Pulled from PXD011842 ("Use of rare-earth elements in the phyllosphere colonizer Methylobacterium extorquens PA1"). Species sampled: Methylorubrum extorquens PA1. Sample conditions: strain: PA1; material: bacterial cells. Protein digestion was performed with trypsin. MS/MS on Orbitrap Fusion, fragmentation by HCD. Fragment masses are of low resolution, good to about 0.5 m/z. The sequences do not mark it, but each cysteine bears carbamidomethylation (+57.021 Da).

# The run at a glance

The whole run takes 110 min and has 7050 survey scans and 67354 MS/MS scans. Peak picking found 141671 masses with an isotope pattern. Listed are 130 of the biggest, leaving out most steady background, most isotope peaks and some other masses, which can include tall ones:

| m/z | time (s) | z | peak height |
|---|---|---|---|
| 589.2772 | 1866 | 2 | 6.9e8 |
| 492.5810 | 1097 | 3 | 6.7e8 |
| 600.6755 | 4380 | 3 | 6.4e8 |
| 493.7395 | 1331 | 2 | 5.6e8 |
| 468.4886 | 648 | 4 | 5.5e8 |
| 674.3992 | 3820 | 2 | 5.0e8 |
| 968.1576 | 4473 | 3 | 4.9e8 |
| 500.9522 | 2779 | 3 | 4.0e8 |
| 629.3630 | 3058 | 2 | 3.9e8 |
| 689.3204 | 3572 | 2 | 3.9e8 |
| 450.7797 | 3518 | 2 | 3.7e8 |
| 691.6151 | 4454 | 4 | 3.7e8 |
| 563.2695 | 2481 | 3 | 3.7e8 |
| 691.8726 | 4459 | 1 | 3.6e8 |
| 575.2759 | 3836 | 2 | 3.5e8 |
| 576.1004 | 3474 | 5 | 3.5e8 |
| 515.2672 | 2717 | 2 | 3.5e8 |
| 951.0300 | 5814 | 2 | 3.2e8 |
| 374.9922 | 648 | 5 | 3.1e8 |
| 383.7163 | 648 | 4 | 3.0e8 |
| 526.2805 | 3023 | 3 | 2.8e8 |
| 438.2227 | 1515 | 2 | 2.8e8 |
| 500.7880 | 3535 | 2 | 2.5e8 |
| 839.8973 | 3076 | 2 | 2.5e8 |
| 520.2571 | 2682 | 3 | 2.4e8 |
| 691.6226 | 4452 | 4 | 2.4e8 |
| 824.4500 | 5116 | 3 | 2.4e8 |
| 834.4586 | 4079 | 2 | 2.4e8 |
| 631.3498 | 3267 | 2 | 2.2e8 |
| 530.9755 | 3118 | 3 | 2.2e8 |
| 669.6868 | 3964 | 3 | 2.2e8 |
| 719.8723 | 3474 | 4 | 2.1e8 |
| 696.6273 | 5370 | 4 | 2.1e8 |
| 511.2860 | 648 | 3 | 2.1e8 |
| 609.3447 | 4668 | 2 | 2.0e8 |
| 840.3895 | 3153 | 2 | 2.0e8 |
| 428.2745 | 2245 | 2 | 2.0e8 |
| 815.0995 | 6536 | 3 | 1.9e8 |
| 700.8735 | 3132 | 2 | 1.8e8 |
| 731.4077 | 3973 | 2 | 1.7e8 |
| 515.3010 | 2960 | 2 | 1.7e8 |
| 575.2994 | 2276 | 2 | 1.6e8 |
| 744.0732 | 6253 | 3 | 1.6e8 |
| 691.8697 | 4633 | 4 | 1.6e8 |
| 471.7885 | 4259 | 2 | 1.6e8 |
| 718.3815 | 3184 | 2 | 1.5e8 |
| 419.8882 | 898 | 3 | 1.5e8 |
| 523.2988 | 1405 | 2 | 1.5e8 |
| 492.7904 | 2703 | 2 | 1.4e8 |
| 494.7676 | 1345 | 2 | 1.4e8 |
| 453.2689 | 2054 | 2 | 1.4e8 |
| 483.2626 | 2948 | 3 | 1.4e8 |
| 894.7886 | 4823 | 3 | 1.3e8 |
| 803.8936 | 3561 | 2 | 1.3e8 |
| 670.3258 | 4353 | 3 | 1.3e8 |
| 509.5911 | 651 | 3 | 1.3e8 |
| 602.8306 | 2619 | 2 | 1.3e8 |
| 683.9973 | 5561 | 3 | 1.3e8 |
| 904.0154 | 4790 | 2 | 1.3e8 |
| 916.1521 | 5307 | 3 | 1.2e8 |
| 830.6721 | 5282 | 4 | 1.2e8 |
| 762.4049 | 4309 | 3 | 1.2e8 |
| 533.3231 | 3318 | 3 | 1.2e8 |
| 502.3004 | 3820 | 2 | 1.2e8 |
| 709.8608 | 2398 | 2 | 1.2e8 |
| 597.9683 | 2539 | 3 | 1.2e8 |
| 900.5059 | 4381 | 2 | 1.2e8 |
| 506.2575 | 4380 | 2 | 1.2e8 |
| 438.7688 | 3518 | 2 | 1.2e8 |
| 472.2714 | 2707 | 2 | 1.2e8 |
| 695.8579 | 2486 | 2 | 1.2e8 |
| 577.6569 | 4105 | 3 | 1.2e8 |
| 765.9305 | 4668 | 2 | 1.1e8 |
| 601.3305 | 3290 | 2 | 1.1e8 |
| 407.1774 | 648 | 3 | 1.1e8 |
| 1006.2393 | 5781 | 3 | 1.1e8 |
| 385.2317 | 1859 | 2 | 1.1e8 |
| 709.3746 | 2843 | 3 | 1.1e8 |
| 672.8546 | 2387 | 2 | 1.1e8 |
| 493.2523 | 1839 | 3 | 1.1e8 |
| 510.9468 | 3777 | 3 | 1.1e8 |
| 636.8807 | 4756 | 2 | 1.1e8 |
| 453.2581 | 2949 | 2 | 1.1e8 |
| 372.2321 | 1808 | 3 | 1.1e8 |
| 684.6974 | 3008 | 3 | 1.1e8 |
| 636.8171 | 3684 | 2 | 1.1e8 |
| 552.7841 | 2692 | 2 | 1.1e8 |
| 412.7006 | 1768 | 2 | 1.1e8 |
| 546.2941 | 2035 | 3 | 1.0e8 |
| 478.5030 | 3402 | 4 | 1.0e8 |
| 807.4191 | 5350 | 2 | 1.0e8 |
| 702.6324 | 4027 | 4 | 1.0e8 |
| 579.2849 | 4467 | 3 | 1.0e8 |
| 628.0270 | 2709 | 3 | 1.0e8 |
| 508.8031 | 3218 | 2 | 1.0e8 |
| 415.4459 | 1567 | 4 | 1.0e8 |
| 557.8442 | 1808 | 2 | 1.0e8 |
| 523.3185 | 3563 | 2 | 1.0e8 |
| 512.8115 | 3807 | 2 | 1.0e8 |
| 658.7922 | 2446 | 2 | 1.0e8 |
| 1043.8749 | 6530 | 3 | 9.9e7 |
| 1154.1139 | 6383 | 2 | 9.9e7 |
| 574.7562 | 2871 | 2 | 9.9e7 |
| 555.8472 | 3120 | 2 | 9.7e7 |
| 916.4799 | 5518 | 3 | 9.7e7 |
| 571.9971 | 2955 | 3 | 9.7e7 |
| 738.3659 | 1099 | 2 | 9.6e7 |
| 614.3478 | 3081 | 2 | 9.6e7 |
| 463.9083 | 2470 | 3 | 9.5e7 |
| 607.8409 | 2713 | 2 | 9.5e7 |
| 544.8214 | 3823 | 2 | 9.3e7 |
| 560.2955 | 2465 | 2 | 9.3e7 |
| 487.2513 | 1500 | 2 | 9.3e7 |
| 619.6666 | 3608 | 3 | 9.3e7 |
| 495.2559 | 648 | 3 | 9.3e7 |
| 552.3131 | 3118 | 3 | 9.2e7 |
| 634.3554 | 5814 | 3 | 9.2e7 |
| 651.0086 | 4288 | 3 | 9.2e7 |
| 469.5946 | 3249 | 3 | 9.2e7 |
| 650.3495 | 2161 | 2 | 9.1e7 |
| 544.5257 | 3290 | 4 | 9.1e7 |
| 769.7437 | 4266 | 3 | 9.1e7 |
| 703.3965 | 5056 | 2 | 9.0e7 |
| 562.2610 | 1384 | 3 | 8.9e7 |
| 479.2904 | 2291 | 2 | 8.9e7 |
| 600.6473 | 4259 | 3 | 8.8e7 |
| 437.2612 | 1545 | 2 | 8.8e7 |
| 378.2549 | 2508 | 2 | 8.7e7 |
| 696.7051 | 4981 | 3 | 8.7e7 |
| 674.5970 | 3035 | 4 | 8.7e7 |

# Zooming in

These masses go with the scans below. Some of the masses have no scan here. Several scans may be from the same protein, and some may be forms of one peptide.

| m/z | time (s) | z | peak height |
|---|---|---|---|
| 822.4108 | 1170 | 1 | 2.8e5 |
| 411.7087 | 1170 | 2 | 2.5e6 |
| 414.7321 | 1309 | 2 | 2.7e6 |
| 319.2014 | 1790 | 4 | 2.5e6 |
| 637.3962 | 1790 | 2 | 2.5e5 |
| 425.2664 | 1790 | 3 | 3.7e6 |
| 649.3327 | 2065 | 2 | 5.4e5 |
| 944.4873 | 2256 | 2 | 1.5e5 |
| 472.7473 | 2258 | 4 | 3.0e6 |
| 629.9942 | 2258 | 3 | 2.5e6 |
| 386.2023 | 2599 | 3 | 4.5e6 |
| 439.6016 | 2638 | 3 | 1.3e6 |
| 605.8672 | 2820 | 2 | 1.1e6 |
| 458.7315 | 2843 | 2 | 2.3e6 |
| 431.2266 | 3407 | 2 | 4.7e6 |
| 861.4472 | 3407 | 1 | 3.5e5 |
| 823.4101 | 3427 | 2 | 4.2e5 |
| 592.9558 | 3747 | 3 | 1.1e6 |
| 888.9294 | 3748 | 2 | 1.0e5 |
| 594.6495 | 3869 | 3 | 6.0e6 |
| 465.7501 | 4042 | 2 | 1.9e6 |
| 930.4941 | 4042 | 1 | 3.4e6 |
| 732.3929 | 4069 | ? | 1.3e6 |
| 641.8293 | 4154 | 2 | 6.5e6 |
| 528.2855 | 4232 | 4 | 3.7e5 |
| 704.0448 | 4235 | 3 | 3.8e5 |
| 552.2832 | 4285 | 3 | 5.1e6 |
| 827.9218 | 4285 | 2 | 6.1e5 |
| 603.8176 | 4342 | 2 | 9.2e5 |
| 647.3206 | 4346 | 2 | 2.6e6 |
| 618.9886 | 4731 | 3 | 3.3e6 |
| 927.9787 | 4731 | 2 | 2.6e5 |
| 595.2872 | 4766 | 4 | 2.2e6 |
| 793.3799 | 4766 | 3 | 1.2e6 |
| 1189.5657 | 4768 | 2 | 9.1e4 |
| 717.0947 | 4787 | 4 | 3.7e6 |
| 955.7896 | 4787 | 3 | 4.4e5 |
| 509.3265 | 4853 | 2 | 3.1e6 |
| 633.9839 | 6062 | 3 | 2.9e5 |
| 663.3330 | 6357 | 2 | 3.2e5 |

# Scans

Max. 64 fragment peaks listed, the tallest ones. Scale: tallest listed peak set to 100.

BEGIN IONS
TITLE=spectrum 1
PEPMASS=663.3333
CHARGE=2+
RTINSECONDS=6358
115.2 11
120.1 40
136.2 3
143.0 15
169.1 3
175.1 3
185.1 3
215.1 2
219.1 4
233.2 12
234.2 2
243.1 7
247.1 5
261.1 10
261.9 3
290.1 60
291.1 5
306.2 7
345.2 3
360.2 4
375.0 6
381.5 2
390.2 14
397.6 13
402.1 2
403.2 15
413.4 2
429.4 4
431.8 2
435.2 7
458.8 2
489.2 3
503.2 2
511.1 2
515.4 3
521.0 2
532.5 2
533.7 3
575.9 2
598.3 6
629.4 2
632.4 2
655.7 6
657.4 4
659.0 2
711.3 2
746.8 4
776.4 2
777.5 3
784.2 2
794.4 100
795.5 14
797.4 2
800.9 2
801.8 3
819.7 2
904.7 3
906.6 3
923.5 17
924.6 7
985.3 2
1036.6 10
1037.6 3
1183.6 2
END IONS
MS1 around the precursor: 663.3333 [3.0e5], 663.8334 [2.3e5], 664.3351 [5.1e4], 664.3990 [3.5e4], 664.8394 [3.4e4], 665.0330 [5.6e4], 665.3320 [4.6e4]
Identified fragments: 115.2 (a1), 120.1 (immonium F), 136.2 (immonium Y), 143.0 (b1), 175.1 (y1), 290.1 (b2), 306.2 (y2), 397.6 (y6^2), 403.2 (b3), 435.2 (y3), 598.3 (y4), 629.4 (b5), 776.4 (y6-H2O), 794.4 (y6), 795.5 (y6 M+1), 923.5 (y7), 924.6 (y7 M+1), 1036.6 (y8), 1037.6 (y8 M+1), 1183.6 (y9)
Best match: [Carbamyl]-VFLEPVYEMR [0.90]

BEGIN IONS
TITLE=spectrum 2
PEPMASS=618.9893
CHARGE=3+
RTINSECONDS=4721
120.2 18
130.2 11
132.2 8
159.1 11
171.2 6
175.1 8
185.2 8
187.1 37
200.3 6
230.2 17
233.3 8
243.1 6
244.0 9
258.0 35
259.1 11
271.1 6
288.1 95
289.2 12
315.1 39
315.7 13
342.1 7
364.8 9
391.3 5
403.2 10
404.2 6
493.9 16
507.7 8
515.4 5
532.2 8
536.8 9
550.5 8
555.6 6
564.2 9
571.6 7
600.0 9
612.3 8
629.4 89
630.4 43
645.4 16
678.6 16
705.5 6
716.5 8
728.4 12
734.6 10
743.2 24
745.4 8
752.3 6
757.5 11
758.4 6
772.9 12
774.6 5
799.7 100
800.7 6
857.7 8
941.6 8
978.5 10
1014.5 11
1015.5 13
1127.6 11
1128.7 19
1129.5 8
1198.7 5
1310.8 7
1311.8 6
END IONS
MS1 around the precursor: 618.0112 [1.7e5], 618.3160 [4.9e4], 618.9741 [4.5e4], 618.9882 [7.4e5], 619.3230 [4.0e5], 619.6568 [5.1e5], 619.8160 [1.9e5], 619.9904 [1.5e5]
Identified fragments: 159.1 (immonium W), 175.1 (y1), 230.2 (a2), 258.0 (b2), 288.1 (y2), 315.1 (y5^2), 364.8 (y6^2), 403.2 (y3), 507.7 (b8^2), 532.2 (y4), 564.2 (b9^2), 612.3 (y5-NH3), 629.4 (y5), 630.4 (y5 M+1), 678.6 (y11^2), 728.4 (y6), 743.2 (y12^2), 799.7 (y13^2), 1014.5 (b8), 1127.6 (b9)
Best match: AWLEGRDWLVPEDIR [0.99]

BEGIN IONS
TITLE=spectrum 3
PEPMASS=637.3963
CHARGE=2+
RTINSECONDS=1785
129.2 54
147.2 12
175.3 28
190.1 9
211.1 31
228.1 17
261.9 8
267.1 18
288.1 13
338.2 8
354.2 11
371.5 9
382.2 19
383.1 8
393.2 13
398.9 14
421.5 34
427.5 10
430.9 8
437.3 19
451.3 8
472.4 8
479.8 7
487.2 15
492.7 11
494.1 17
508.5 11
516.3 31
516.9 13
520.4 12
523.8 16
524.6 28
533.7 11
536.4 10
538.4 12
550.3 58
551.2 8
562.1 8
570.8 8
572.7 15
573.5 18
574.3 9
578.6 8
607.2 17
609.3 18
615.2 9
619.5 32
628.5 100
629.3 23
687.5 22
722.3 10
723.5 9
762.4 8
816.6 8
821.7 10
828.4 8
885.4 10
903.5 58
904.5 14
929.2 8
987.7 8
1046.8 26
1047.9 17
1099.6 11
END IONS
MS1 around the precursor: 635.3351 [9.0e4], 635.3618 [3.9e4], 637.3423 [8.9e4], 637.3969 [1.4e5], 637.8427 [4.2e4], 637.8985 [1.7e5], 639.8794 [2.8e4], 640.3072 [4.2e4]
Identified fragments: 175.3 (y1), 211.1 (b2-NH3), 228.1 (b2), 288.1 (y2), 628.5 (parent-H2O^2), 821.7 (y7), 1046.8 (y9), 1047.9 (y9 M+1), 1099.6 (b10)
Best match: ARPQVHALLLR [0.95]

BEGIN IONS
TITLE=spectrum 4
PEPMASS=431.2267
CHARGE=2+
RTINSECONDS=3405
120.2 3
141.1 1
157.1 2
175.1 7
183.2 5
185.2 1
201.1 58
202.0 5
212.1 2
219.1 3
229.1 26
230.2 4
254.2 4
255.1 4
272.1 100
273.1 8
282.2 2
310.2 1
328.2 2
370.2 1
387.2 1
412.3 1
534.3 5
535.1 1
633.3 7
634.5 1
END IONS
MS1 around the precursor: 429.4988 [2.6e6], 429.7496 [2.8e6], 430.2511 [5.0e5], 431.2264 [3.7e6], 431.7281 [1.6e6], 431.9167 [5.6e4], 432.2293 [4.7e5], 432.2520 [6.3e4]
Identified fragments: 120.2 (immonium F), 175.1 (y1), 201.1 (a2), 229.1 (b2), 254.2 (y2-H2O), 272.1 (y2), 310.2 (b3-H2O), 328.2 (b3), 387.2 (y3), 534.3 (y4), 535.1 (y4 M+1), 633.3 (y5), 634.5 (y5 M+1)
Best match: DLVFDPR [0.99]

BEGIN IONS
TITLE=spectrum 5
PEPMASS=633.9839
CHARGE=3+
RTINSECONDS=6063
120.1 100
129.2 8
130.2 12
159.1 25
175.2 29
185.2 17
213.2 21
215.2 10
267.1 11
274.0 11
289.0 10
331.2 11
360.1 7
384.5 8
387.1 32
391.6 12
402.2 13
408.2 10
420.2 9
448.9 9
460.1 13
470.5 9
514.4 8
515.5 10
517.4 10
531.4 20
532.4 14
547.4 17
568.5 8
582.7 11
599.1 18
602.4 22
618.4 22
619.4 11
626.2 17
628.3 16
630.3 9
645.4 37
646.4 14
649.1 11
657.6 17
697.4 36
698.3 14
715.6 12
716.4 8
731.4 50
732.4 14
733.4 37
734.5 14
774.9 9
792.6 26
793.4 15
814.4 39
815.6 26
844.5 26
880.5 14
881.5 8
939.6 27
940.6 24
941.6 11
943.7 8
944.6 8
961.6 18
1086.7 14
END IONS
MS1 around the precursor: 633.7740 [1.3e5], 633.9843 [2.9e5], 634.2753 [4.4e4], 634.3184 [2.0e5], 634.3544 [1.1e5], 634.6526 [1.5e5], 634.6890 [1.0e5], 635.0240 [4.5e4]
Identified fragments: 120.1 (immonium F), 175.2 (y1), 402.2 (y3), 470.5 (y7^2), 514.4 (y4-NH3), 531.4 (y4), 645.4 (y5), 646.4 (y5 M+1), 697.4 (b6-H2O), 698.3 (b6-H2O M+1), 715.6 (b6), 792.6 (y6), 793.4 (y6 M+1), 814.4 (b7), 939.6 (y7), 961.6 (b8), 1086.7 (y8)
Best match: [Carbamyl]-RAEDLSVFFFNEINR [0.70]

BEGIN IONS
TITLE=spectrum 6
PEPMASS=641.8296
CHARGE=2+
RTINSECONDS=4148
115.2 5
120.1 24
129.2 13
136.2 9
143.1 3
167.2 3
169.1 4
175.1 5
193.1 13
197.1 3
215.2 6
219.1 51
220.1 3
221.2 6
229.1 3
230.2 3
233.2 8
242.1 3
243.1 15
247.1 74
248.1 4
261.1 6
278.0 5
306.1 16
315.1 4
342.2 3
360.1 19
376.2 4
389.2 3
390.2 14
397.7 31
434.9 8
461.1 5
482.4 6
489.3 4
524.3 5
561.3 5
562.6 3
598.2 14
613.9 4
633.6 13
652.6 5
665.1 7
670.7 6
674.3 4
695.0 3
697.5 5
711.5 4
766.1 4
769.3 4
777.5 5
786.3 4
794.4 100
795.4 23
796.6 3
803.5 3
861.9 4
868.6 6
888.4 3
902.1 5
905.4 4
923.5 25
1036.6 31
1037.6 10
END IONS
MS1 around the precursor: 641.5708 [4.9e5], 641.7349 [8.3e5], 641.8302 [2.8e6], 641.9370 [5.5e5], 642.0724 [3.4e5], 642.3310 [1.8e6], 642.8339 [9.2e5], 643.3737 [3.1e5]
Against scan 1, this peptide measures about 43.01 Da lighter. Shared peaks include that scan's y1, y2, y4, y6, y6^2, y7 and y8. Moved by the same mass: scan 1's b2 to 247.1, b3 to 360.1.
Identified fragments: 120.1 (immonium F), 136.2 (immonium Y), 175.1 (y1), 219.1 (a2), 229.1 (b2-H2O), 247.1 (b2), 306.1 (y2), 342.2 (b3-H2O), 360.1 (b3), 397.7 (y6^2), 489.3 (b4), 598.2 (y4), 633.6 (parent-NH3^2), 794.4 (y6), 795.4 (y6 M+1), 905.4 (y7-H2O), 923.5 (y7), 1036.6 (y8), 1037.6 (y8 M+1)
Best match: VFLEPVYEMR [0.99]

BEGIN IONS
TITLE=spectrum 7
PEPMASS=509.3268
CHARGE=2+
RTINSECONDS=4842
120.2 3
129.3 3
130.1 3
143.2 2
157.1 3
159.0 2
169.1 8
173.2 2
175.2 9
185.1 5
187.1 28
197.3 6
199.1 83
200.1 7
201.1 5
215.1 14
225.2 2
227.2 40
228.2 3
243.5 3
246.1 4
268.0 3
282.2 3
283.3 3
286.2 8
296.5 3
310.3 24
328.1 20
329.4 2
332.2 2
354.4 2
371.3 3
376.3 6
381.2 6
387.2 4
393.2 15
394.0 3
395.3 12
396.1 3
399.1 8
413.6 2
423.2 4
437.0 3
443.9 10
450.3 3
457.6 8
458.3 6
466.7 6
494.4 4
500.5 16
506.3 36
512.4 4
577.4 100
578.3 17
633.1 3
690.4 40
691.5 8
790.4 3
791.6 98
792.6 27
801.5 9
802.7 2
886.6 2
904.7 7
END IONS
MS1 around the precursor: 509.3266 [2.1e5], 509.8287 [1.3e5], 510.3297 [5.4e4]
Identified fragments: 120.2 (immonium F), 157.1 (y1-H2O), 175.2 (y1), 199.1 (a2), 227.2 (b2), 246.1 (y2), 310.3 (b3-H2O), 328.1 (b3), 376.3 (y3-NH3), 393.2 (y3), 394.0 (y3 M+1), 443.9 (y8-H2O^2), 494.4 (b5-H2O), 500.5 (parent-H2O^2), 506.3 (y4), 512.4 (b5), 577.4 (y5), 578.3 (y5 M+1), 690.4 (y6), 691.5 (y6 M+1), 791.6 (y7), 792.6 (y7 M+1), 886.6 (y8-H2O), 904.7 (y8)
Best match: LLTIAIFAR [0.99]

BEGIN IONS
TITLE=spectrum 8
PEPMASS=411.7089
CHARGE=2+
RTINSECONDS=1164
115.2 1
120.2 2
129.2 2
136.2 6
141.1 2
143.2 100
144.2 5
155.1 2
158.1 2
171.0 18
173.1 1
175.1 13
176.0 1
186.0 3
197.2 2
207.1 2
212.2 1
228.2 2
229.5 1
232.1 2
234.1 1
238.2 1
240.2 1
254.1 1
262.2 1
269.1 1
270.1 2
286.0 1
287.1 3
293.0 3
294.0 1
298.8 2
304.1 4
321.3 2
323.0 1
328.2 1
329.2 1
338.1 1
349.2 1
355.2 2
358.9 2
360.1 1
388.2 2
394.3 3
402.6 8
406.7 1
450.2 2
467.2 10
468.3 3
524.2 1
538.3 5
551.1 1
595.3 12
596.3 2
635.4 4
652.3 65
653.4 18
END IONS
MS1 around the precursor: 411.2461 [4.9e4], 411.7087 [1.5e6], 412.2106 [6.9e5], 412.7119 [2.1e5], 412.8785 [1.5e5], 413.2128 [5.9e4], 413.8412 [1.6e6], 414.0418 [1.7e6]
Identified fragments: 136.2 (immonium Y), 143.2 (a2), 158.1 (y1-NH3), 171.0 (b2), 175.1 (y1), 228.2 (b3), 287.1 (y2-NH3), 304.1 (y2), 450.2 (y3-NH3), 467.2 (y3), 468.3 (y3 M+1), 538.3 (y4), 595.3 (y5), 596.3 (y5 M+1), 635.4 (y6-NH3), 652.3 (y6), 653.4 (y6 M+1)
Best match: GLGGAYER [0.99]

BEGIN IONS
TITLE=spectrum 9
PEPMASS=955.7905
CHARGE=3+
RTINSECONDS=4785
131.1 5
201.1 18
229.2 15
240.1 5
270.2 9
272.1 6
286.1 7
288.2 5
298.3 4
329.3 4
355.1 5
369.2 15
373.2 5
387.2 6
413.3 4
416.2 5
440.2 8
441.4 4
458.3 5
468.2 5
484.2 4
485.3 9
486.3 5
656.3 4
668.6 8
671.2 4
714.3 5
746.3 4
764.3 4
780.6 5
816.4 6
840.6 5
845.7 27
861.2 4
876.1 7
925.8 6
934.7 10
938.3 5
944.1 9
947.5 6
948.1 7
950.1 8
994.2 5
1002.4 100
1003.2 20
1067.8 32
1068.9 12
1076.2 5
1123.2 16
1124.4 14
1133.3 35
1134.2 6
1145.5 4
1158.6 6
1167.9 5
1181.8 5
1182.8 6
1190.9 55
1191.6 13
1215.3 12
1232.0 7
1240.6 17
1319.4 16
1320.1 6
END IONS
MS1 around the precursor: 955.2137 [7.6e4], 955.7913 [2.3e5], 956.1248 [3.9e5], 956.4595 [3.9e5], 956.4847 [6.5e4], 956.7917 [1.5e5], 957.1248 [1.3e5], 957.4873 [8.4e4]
Identified fragments: 201.1 (a2), 229.2 (b2), 272.1 (y2), 286.1 (b3), 369.2 (b4-H2O), 387.2 (b4), 458.3 (a5), 485.3 (y4), 668.6 (y17^3), 714.3 (b7-H2O), 845.7 (y14^2), 1002.4 (y17^2), 1067.8 (y18^2), 1133.3 (y19^2), 1145.5 (y10-H2O), 1190.9 (y20^2 or b21^2), 1240.6 (y21^2), 1319.4 (y23^2)
Best match: VEGTVDMMPTDLIYHTYLGEDGRPR [0.90]

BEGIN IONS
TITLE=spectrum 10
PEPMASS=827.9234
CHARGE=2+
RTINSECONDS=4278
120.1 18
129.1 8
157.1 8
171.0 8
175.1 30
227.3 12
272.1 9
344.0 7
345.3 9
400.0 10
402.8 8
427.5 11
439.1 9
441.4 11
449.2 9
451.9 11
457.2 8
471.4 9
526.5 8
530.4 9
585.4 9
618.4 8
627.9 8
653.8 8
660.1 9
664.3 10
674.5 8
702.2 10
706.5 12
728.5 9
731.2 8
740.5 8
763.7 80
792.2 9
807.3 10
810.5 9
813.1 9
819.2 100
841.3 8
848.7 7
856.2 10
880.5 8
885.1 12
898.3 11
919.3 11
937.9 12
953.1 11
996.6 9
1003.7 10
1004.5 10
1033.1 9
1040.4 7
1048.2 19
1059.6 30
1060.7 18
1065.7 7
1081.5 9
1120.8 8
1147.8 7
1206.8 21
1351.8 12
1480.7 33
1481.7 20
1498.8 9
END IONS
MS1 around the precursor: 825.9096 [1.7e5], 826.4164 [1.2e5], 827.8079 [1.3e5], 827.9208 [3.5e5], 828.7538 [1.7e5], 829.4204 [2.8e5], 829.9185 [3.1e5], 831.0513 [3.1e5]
Identified fragments: 120.1 (immonium F), 157.1 (y1-H2O), 175.1 (y1), 272.1 (y2-H2O), 449.2 (b3), 530.4 (y9^2), 763.7 (y12^2), 807.3 (b6), 819.2 (parent-H2O^2), 848.7 (y7), 1059.6 (y9), 1060.7 (y9 M+1), 1147.8 (b9), 1206.8 (y10), 1480.7 (b12), 1481.7 (b12 M+1)
Best match: EYRFPNLQVFADR [0.95]

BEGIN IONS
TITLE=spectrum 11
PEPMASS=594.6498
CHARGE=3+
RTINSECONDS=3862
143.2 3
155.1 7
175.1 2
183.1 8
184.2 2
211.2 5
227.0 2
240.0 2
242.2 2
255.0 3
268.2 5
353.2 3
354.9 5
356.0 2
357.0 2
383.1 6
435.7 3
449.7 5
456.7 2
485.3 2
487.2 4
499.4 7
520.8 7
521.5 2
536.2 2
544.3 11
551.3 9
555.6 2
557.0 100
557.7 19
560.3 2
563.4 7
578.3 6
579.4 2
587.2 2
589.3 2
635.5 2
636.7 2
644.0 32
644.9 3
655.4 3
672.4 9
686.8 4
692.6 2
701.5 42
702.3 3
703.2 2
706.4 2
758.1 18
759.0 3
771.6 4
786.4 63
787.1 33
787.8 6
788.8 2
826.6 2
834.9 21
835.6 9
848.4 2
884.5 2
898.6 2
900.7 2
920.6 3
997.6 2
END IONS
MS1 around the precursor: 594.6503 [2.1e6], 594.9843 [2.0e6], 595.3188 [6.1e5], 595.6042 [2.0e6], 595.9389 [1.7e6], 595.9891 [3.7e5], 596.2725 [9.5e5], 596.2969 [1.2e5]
Identified fragments: 183.1 (a2), 211.2 (b2), 268.2 (b3), 449.7 (b8^2), 487.2 (y5), 520.8 (y10^2), 544.3 (y6), 557.0 (y16^3), 578.3 (y11^2), 644.0 (y12^2), 655.4 (y7-NH3), 672.4 (y7), 701.5 (y13^2), 758.1 (y14^2), 771.6 (y8), 786.4 (y15^2), 834.9 (y16^2), 884.5 (y9)
Best match: LPGIDMDRLVQGGASPR [0.99]

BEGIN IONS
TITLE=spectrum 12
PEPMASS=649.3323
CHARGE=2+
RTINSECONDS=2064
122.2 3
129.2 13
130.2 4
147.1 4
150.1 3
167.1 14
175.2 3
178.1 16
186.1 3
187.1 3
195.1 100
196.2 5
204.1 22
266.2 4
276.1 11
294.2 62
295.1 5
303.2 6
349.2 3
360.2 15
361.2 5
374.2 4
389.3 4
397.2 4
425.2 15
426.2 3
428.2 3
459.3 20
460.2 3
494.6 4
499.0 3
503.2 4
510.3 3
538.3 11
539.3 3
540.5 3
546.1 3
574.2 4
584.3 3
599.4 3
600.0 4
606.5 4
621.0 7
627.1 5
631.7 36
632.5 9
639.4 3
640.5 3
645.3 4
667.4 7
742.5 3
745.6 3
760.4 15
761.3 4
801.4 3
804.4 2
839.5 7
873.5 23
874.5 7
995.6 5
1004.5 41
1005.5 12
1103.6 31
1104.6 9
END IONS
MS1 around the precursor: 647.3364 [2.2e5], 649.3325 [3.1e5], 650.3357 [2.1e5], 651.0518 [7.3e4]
Identified fragments: 129.2 (y1-H2O), 147.1 (y1), 167.1 (a2), 178.1 (b2-NH3), 186.1 (y2-H2O), 195.1 (b2), 204.1 (y2), 266.2 (a3), 276.1 (b3-H2O), 294.2 (b3), 303.2 (y3), 360.2 (y4), 361.2 (y4 M+1), 397.2 (a4), 425.2 (b4), 426.2 (b4 M+1), 459.3 (y5), 460.2 (y5 M+1), 510.3 (a5), 538.3 (b5), 539.3 (b5 M+1), 621.0 (y12^2), 639.4 (a6), 667.4 (b6), 760.4 (y8), 761.3 (y8 M+1), 839.5 (b8), 873.5 (y9), 874.5 (y9 M+1), 995.6 (b10), 1004.5 (y10), 1005.5 (y10 M+1), 1103.6 (y11), 1104.6 (y11 M+1)
Best match: GHVMLEGDVGVGK [0.99]

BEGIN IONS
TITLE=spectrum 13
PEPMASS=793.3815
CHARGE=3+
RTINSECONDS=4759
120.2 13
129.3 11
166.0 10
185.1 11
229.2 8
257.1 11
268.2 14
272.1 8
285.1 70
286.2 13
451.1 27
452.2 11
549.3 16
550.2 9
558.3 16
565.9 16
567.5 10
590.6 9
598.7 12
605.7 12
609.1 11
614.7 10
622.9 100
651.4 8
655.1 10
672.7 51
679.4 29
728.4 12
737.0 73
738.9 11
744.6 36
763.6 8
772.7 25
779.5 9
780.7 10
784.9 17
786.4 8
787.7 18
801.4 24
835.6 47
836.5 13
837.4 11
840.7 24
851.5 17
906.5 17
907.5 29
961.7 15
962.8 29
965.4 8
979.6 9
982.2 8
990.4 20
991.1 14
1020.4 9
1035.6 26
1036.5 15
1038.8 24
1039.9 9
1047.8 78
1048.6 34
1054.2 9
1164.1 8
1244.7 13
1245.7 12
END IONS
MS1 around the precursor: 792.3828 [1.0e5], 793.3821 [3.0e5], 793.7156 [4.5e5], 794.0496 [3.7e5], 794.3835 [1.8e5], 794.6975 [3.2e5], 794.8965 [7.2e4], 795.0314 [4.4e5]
Identified fragments: 120.2 (immonium F), 257.1 (a2), 285.1 (b2), 451.1 (y3), 452.2 (y3 M+1), 558.3 (b9^2), 622.9 (b10^2), 672.7 (b11^2), 679.4 (y5), 737.0 (b12^2), 744.6 (y19^3), 763.6 (b13-H2O^2), 772.7 (b13^2), 787.7 (parent-H2O^3), 835.6 (y7), 836.5 (y7 M+1), 906.5 (y8), 990.4 (y17^2), 1035.6 (y9), 1036.5 (y9 M+1), 1047.8 (y18^2), 1244.7 (b10), 1245.7 (b10 M+1)
Best match: FHDTDRLTEEVEAGVLDFER [0.99]

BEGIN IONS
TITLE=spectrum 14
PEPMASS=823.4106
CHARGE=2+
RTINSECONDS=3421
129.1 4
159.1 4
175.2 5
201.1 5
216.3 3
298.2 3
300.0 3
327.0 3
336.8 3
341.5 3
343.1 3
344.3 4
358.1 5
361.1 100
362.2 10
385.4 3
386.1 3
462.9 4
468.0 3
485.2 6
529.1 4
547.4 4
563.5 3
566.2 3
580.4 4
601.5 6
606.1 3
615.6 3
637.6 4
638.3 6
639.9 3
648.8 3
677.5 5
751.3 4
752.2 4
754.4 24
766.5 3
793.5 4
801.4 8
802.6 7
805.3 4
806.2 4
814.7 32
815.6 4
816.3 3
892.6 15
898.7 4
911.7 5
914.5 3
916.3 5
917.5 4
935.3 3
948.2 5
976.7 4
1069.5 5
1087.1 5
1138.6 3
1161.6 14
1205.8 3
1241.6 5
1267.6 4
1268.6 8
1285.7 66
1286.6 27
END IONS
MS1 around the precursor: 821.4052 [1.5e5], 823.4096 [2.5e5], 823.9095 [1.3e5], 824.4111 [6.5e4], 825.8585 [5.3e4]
Identified fragments: 159.1 (immonium W), 175.2 (y1), 216.3 (b2), 344.3 (y2-NH3), 361.1 (y2), 362.2 (y2 M+1), 485.2 (b4), 754.4 (b7), 766.5 (y13^2), 814.7 (parent-H2O^2), 892.6 (y7), 1069.5 (b10), 1161.6 (y10), 1267.6 (b12-H2O), 1268.6 (b12-NH3), 1285.7 (b12), 1286.6 (b12 M+1)
Best match: NTLRPGDAMLTDWR [0.99]

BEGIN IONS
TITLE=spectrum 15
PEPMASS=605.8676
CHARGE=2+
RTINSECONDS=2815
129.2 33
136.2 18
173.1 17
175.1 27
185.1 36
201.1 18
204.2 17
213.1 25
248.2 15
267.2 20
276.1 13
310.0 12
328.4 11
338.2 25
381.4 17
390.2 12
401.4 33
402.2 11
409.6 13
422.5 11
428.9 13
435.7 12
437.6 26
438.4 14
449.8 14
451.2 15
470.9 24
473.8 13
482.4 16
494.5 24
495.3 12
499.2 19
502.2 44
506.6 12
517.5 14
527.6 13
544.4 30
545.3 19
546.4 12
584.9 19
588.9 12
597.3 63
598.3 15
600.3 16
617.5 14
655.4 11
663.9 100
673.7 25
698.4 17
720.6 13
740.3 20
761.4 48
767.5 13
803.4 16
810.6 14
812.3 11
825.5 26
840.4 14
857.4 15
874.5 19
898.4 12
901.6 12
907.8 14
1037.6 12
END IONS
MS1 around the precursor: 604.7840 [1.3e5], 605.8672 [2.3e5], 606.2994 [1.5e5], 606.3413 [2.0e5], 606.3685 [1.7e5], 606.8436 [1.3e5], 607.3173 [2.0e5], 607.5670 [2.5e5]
Identified fragments: 129.2 (a1), 175.1 (y1), 401.4 (y3), 499.2 (b4), 597.3 (parent-H2O^2), 810.6 (b7), 825.5 (y7), 1037.6 (y9-NH3)
Best match: RTQIVPDLIR [0.95]

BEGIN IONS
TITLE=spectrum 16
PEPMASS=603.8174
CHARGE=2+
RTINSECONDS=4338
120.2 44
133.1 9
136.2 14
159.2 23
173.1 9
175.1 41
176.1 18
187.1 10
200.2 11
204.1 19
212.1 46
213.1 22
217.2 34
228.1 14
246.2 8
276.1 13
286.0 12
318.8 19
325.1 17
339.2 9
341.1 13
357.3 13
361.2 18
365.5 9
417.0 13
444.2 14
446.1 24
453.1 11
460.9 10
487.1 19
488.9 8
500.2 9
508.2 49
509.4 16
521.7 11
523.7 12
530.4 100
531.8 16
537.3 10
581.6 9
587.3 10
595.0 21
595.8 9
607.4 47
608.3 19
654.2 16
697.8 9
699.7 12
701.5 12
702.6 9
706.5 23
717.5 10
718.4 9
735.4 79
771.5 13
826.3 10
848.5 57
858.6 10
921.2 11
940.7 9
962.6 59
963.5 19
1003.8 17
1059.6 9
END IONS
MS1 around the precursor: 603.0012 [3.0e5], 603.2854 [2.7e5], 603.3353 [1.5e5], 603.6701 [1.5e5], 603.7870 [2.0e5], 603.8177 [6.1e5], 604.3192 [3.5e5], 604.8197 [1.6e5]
Relative to scan 10, this peptide measures about 448.21 Da lighter. The peaks in common include scan 10's y1, y7, y9 and y9^2.
Identified fragments: 175.1 (y1), 217.2 (a2), 361.2 (y3), 444.2 (a4), 508.2 (y4), 509.4 (y4 M+1), 530.4 (y9^2), 595.0 (parent-H2O^2), 607.4 (y5), 608.3 (y5 M+1), 735.4 (y6), 848.5 (y7), 962.6 (y8), 963.5 (y8 M+1), 1059.6 (y9)
Best match: FPNLQVFADR [0.99]

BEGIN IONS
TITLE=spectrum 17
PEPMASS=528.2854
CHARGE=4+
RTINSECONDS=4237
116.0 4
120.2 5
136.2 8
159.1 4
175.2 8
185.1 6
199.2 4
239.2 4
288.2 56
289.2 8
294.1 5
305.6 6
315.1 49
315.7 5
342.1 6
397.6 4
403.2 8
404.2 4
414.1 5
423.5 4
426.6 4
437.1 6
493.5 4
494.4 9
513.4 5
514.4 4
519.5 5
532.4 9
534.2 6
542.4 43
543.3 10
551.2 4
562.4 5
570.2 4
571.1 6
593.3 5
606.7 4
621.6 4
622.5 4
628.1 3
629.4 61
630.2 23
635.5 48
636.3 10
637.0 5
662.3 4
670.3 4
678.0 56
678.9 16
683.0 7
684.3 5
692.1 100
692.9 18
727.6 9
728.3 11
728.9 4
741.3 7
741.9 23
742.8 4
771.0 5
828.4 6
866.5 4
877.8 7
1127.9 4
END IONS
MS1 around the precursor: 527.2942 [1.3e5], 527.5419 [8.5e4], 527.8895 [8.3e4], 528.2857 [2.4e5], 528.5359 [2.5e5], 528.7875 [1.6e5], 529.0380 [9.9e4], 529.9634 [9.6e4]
Against scan 2, this peptide measures about 255.17 Da heavier. Shared peaks include that scan's y1, y2, y3, y4, y5, y5^2 and y6. Moved by the same mass, divided by the ion's charge: scan 2's b2 to 513.4 (b4 here), b8^2 to 635.5 (b10^2 here), b9^2 to 692.1 (b11^2 here).
Identified fragments: 159.1 (immonium W), 175.2 (y1), 239.2 (b2-NH3), 288.2 (y2), 315.1 (y5^2), 403.2 (y3), 513.4 (b4), 532.4 (y4), 542.4 (b9^2), 629.4 (y5), 630.2 (y5 M+1), 635.5 (b10^2), 692.1 (b11^2), 728.3 (y6)
Best match: VRAWLEGRDWLVPEDIR [0.99]

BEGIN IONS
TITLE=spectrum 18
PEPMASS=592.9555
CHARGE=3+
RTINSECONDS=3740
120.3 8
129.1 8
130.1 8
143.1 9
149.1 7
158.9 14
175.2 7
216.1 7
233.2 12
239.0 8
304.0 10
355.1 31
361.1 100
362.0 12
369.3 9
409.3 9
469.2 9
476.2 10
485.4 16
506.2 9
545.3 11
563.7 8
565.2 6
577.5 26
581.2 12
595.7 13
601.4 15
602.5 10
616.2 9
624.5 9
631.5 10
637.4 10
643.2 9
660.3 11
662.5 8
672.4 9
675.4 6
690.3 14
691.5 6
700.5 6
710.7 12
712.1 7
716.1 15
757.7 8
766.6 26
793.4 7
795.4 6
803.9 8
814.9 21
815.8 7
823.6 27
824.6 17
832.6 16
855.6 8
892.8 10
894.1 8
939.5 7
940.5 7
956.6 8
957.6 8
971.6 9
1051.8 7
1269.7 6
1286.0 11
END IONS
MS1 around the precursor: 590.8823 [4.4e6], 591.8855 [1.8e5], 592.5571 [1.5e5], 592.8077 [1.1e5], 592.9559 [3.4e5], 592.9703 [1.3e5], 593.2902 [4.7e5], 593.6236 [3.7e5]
Relative to scan 14, the neutral mass is about 131.04 Da heavier. Shared peaks include that scan's y1, y2 and y13^2. Moved by the same mass: scan 14's b4 to 616.2 (b5 here).
Identified fragments: 158.9 (immonium W), 175.2 (y1), 361.1 (y2), 362.0 (y2 M+1), 476.2 (y3), 577.5 (y4), 581.2 (y10^2), 616.2 (b5), 690.3 (y5), 691.5 (y5 M+1), 716.1 (y12^2), 766.6 (y13^2), 823.6 (y14^2), 939.5 (b9-NH3), 956.6 (b9)
Best match: MNTLRPGDAMLTDWR [0.99]

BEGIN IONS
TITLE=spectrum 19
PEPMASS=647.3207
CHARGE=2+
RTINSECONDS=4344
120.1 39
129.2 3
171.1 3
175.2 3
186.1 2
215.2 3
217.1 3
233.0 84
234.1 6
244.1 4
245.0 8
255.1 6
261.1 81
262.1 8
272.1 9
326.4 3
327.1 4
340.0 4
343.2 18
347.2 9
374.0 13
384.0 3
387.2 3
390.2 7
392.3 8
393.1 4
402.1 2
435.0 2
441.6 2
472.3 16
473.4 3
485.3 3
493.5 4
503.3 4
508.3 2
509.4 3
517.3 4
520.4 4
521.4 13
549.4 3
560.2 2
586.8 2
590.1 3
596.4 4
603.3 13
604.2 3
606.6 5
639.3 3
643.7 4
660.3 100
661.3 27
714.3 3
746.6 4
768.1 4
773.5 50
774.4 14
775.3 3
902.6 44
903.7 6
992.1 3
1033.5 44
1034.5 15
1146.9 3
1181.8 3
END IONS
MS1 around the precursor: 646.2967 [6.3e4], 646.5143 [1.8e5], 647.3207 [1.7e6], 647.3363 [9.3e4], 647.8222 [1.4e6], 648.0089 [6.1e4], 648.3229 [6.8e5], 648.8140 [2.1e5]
Identified fragments: 175.2 (y1), 233.0 (a2), 261.1 (b2), 272.1 (y2), 343.2 (y3), 392.3 (b3), 472.3 (y4), 473.4 (y4 M+1), 503.3 (b4-H2O), 517.3 (y9^2), 521.4 (b4), 603.3 (y5), 604.2 (y5 M+1), 660.3 (y6), 661.3 (y6 M+1), 773.5 (y7), 774.4 (y7 M+1), 902.6 (y8), 903.7 (y8 M+1), 1033.5 (y9), 1034.5 (y9 M+1)
Best match: FLMEIGMEAPR [0.99]

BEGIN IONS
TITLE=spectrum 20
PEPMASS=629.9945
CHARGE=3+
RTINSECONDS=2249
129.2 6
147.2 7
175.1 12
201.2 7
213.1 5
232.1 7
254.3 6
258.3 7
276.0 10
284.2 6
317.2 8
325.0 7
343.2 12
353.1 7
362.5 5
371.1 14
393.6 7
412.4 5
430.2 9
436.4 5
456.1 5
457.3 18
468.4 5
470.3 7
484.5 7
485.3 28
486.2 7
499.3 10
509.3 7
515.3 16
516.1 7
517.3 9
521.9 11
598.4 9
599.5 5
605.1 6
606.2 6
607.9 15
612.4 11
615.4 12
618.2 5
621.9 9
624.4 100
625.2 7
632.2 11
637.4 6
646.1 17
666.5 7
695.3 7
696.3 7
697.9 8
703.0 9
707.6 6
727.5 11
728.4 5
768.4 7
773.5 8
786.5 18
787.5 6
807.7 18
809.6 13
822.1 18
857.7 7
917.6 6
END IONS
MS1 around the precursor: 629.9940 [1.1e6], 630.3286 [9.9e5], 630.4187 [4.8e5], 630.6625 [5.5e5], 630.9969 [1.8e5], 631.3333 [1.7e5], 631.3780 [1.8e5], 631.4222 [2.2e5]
Identified fragments: 175.1 (y1), 317.2 (y3), 457.3 (b7^2), 485.3 (y5), 486.2 (y5 M+1), 499.3 (b4), 598.4 (y6), 624.4 (parent-H2O^3), 646.1 (b10^2), 727.5 (y7), 728.4 (y7 M+1), 786.5 (b13^2), 809.6 (y14^2), 822.1 (b14^2)
Best match: NRVEREETFELPAAAR [0.99]

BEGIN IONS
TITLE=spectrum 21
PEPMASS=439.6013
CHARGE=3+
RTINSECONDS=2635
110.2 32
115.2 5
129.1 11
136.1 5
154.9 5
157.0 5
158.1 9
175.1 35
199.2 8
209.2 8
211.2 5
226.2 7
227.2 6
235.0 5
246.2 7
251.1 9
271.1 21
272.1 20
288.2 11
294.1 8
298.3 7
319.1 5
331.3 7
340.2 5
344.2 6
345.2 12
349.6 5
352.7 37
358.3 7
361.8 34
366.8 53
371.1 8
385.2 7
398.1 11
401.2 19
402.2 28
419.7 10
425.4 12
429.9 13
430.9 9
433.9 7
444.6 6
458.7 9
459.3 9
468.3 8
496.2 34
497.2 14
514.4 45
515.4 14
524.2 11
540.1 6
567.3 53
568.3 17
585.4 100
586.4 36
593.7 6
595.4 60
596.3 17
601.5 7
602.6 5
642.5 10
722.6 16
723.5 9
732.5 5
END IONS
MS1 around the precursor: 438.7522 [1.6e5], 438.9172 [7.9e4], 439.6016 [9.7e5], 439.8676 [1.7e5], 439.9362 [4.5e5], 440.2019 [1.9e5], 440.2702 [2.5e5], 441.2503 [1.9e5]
Relative to scan 3, this peptide measures about 43.00 Da heavier. Recurring here: that scan's y1 and y2. Shifted by that mass: scan 3's b2 to 271.1.
Identified fragments: 110.2 (immonium H), 136.1 (b2^2), 158.1 (y1-NH3), 175.1 (y1), 271.1 (b2), 288.2 (y2), 298.3 (b5^2), 340.2 (a3), 361.8 (y6^2), 366.8 (b6^2), 401.2 (y3), 402.2 (b7^2), 458.7 (b8^2), 496.2 (b4), 497.2 (b4 M+1), 514.4 (y4), 524.2 (y9^2), 585.4 (y5), 586.4 (y5 M+1), 595.4 (b5), 596.3 (b5 M+1), 722.6 (y6), 723.5 (y6 M+1), 732.5 (b6)
Best match: [Carbamyl]-ARPQVHALLLR [0.70]

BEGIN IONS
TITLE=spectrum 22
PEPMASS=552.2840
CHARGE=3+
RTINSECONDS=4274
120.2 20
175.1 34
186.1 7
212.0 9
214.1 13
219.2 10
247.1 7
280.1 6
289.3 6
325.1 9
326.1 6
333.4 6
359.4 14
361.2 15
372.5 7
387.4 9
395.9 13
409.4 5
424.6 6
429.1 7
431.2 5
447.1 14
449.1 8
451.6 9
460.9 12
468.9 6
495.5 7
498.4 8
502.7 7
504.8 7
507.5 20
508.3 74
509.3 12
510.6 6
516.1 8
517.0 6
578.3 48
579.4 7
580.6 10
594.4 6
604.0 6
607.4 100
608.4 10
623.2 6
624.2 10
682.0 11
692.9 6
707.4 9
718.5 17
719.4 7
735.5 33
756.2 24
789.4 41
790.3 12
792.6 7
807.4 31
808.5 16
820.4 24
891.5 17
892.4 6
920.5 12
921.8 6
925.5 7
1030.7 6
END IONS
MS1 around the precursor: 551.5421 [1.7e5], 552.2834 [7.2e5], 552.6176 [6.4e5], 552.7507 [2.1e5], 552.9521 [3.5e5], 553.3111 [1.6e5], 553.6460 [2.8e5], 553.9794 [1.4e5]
Same neutral mass as scan 10, at another charge and at about the same time. Recurring here: scan 10's b3, b6 and y1.
Identified fragments: 120.2 (immonium F), 175.1 (y1), 359.4 (y6-H2O^2), 361.2 (y3), 431.2 (b3-H2O), 449.1 (b3), 460.9 (b7^2), 508.3 (y4), 509.3 (y4 M+1), 578.3 (b4-H2O), 604.0 (y10^2), 607.4 (y5), 608.4 (y5 M+1), 682.0 (y11^2), 735.5 (y6), 789.4 (b6-H2O), 790.3 (b6-H2O M+1), 807.4 (b6), 808.5 (b6 M+1), 920.5 (b7), 1030.7 (b8-H2O)
Best match: EYRFPNLQVFADR [0.99]

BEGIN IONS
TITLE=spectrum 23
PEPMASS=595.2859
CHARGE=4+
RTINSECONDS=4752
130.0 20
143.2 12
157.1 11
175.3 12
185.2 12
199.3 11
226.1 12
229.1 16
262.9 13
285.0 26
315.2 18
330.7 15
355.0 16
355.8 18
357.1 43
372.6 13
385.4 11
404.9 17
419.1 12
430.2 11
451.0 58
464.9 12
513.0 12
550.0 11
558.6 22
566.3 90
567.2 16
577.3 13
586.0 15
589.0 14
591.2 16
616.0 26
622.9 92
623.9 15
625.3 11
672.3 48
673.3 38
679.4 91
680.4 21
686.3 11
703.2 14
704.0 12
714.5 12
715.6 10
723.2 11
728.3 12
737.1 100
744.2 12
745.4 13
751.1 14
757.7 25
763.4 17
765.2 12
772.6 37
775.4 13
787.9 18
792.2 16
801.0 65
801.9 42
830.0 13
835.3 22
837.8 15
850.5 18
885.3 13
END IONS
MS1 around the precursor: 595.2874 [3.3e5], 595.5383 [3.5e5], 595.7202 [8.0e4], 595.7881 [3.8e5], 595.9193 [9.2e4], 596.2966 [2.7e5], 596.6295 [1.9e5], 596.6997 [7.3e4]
The same neutral mass as scan 13, in a different charge state and at about the same time. Shared peaks include scan 13's b2, b10^2, b11^2, b12^2, b13^2, y3, y5 and y7.
Identified fragments: 143.2 (b2^2), 285.0 (b2), 451.0 (y3), 566.3 (y4), 567.2 (y4 M+1), 616.0 (b5), 622.9 (b10^2), 672.3 (b11^2), 679.4 (y5), 680.4 (y5 M+1), 737.1 (b12^2), 772.6 (b13^2), 801.0 (b14^2), 835.3 (y7), 850.5 (b15^2), 885.3 (b7)
Best match: FHDTDRLTEEVEAGVLDFER [0.99]

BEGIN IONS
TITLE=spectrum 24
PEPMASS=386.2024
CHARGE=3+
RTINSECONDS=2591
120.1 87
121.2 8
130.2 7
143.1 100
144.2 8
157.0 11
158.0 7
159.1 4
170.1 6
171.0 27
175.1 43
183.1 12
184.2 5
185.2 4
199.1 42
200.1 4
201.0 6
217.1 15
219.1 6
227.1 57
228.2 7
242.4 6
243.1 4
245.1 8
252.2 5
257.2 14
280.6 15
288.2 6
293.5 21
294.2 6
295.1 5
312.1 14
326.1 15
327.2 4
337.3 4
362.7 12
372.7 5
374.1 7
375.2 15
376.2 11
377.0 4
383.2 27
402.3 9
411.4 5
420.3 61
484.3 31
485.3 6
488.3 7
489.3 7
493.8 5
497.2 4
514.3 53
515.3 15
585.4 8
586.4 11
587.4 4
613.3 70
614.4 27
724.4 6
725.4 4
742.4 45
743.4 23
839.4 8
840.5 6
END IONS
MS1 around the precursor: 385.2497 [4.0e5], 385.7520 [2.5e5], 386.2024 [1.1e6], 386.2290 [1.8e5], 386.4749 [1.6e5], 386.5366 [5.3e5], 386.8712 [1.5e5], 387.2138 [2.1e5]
Identified fragments: 120.1 (immonium F), 143.1 (a2), 157.0 (y1-H2O or y2^2), 171.0 (b2), 175.1 (y1), 280.6 (y7^3), 294.2 (y2-H2O), 312.1 (y2), 362.7 (y9^3 or y6-H2O^2), 383.2 (y3), 420.3 (y7^2), 493.8 (y8^2), 497.2 (y4-NH3), 514.3 (y4), 515.3 (y4 M+1), 613.3 (y5), 614.4 (y5 M+1), 724.4 (y6-H2O), 742.4 (y6), 743.4 (y6 M+1), 839.4 (y7)
Best match: AVFPEVMAHR [0.99]

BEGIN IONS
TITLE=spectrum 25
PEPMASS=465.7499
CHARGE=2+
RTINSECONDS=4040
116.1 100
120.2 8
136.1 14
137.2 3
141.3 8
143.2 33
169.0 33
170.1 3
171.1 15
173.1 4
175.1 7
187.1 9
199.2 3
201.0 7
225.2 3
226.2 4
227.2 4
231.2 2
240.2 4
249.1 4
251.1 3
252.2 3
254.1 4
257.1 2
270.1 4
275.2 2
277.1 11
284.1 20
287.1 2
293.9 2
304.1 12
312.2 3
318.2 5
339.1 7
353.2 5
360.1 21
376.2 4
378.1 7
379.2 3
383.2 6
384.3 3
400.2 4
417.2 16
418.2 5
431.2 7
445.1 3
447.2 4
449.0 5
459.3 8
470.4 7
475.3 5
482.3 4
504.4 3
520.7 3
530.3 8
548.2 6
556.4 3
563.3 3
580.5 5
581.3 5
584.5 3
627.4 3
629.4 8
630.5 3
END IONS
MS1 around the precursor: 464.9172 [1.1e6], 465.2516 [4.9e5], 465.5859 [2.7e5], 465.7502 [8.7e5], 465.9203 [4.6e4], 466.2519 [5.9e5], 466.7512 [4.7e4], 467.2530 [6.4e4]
Identified fragments: 116.1 (y1), 120.2 (immonium F), 143.2 (a2), 169.0 (y2-H2O), 171.1 (b2), 187.1 (y2), 284.1 (y3), 318.2 (b3), 383.2 (y4), 447.2 (b4), 530.3 (b5-H2O), 548.2 (b5), 629.4 (b6-H2O), 630.5 (b6-H2O M+1)
Best match: AVFETVPAP [0.99]

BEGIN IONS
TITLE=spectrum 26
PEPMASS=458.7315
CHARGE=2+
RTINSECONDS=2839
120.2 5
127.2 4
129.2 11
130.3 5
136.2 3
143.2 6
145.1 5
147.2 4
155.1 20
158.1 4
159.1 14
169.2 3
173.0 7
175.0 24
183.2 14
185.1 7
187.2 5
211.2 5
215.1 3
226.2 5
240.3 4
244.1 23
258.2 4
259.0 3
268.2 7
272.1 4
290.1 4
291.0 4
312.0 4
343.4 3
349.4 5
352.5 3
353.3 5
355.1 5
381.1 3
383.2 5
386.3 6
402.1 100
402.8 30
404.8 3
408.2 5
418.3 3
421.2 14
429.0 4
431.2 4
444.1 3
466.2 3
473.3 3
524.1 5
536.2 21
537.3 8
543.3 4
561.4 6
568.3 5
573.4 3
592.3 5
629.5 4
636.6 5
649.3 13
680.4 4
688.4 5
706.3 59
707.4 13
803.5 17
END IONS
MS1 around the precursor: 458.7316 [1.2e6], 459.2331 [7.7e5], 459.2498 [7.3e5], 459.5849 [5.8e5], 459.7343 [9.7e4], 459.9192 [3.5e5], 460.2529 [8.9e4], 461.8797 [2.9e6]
Against scan 11, this peptide measures about 865.48 Da lighter. The peaks in common include scan 11's b2 and b3. Moved by the same mass, divided by the ion's charge: that scan's y16^2 to 402.1 (y7^2 here).
Identified fragments: 158.1 (y1-NH3), 175.0 (y1), 183.2 (a2), 211.2 (b2), 268.2 (b3), 272.1 (y2-H2O), 290.1 (y2), 402.1 (y7^2), 421.2 (y3), 536.2 (y4), 537.3 (y4 M+1), 649.3 (y5), 706.3 (y6), 707.4 (y6 M+1), 803.5 (y7)
Best match: LPGIDMDR [0.99]

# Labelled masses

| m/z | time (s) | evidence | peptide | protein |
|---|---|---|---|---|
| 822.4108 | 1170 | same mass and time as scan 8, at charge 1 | GLGGAYER | mxaR |
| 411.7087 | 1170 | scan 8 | GLGGAYER | mxaR |
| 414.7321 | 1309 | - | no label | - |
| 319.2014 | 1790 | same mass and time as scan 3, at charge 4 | ARPQVHALLLR | mxaR |
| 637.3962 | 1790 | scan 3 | ARPQVHALLLR | mxaR |
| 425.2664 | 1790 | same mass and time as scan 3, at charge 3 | ARPQVHALLLR | mxaR |
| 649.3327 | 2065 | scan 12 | GHVMLEGDVGVGK | mxaR |
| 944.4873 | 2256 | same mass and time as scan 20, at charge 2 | NRVEREETFELPAAAR | mxaR |
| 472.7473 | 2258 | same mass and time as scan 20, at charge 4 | NRVEREETFELPAAAR | mxaR |
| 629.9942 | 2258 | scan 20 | NRVEREETFELPAAAR | mxaR |
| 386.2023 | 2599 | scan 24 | AVFPEVMAHR | mxaR |
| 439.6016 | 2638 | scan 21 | [Carbamyl]-ARPQVHALLLR (uncertain) | mxaR, if the peptide is right |
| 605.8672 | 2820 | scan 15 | RTQIVPDLIR | mxaR |
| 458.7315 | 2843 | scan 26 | LPGIDMDR | mxaR |
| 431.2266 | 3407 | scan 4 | DLVFDPR | mxaR |
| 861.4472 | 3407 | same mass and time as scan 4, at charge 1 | DLVFDPR | mxaR |
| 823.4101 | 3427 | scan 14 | NTLRPGDAMLTDWR | mxaR |
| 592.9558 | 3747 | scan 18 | MNTLRPGDAMLTDWR | mxaR |
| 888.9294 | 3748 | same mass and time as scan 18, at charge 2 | MNTLRPGDAMLTDWR | mxaR |
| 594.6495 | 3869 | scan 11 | LPGIDMDRLVQGGASPR | mxaR |
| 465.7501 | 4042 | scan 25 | AVFETVPAP | mxaR |
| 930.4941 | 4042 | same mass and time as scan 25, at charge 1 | AVFETVPAP | mxaR |
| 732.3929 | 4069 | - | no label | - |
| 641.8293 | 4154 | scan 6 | VFLEPVYEMR | mxaR |
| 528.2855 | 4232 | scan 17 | VRAWLEGRDWLVPEDIR | mxaR |
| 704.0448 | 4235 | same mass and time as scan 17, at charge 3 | VRAWLEGRDWLVPEDIR | mxaR |
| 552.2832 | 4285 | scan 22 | EYRFPNLQVFADR | mxaR |
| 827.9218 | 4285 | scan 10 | EYRFPNLQVFADR | mxaR |
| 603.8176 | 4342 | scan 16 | FPNLQVFADR | mxaR |
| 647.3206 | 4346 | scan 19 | FLMEIGMEAPR | mxaR |
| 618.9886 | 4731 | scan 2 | AWLEGRDWLVPEDIR | mxaR |
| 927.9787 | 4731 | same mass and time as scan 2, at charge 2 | AWLEGRDWLVPEDIR | mxaR |
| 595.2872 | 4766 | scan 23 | FHDTDRLTEEVEAGVLDFER | mxaR |
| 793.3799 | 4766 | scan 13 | FHDTDRLTEEVEAGVLDFER | mxaR |
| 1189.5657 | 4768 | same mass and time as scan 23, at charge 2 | FHDTDRLTEEVEAGVLDFER | mxaR |
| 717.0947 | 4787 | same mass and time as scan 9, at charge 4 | VEGTVDMMPTDLIYHTYLGEDGRPR | mxaR |
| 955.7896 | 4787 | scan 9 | VEGTVDMMPTDLIYHTYLGEDGRPR | mxaR |
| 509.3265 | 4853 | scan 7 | LLTIAIFAR | mxaR |
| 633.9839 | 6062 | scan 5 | [Carbamyl]-RAEDLSVFFFNEINR (uncertain) | mxaR, if the peptide is right |
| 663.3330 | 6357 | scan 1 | [Carbamyl]-VFLEPVYEMR | mxaR |

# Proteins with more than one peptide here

- Scans 1, 2, 3, 4, 6, 7, 8, 9, 10, 11, 12, 13, 14, 15, 16, 17, 18, 19, 20, 22, 23, 24, 25 and 26: 21 peptides of MxaR protein, predicted ATPase (mxaR, A0A2N9AKL9, Methylorubrum extorquens). These scans cover residues 1-15, 38-59, 69-101, 125-135, 148-176, 179-189, 196-222, 261-277 and 288-343 of its 343 residues. Scans 5 and 21 may belong here too.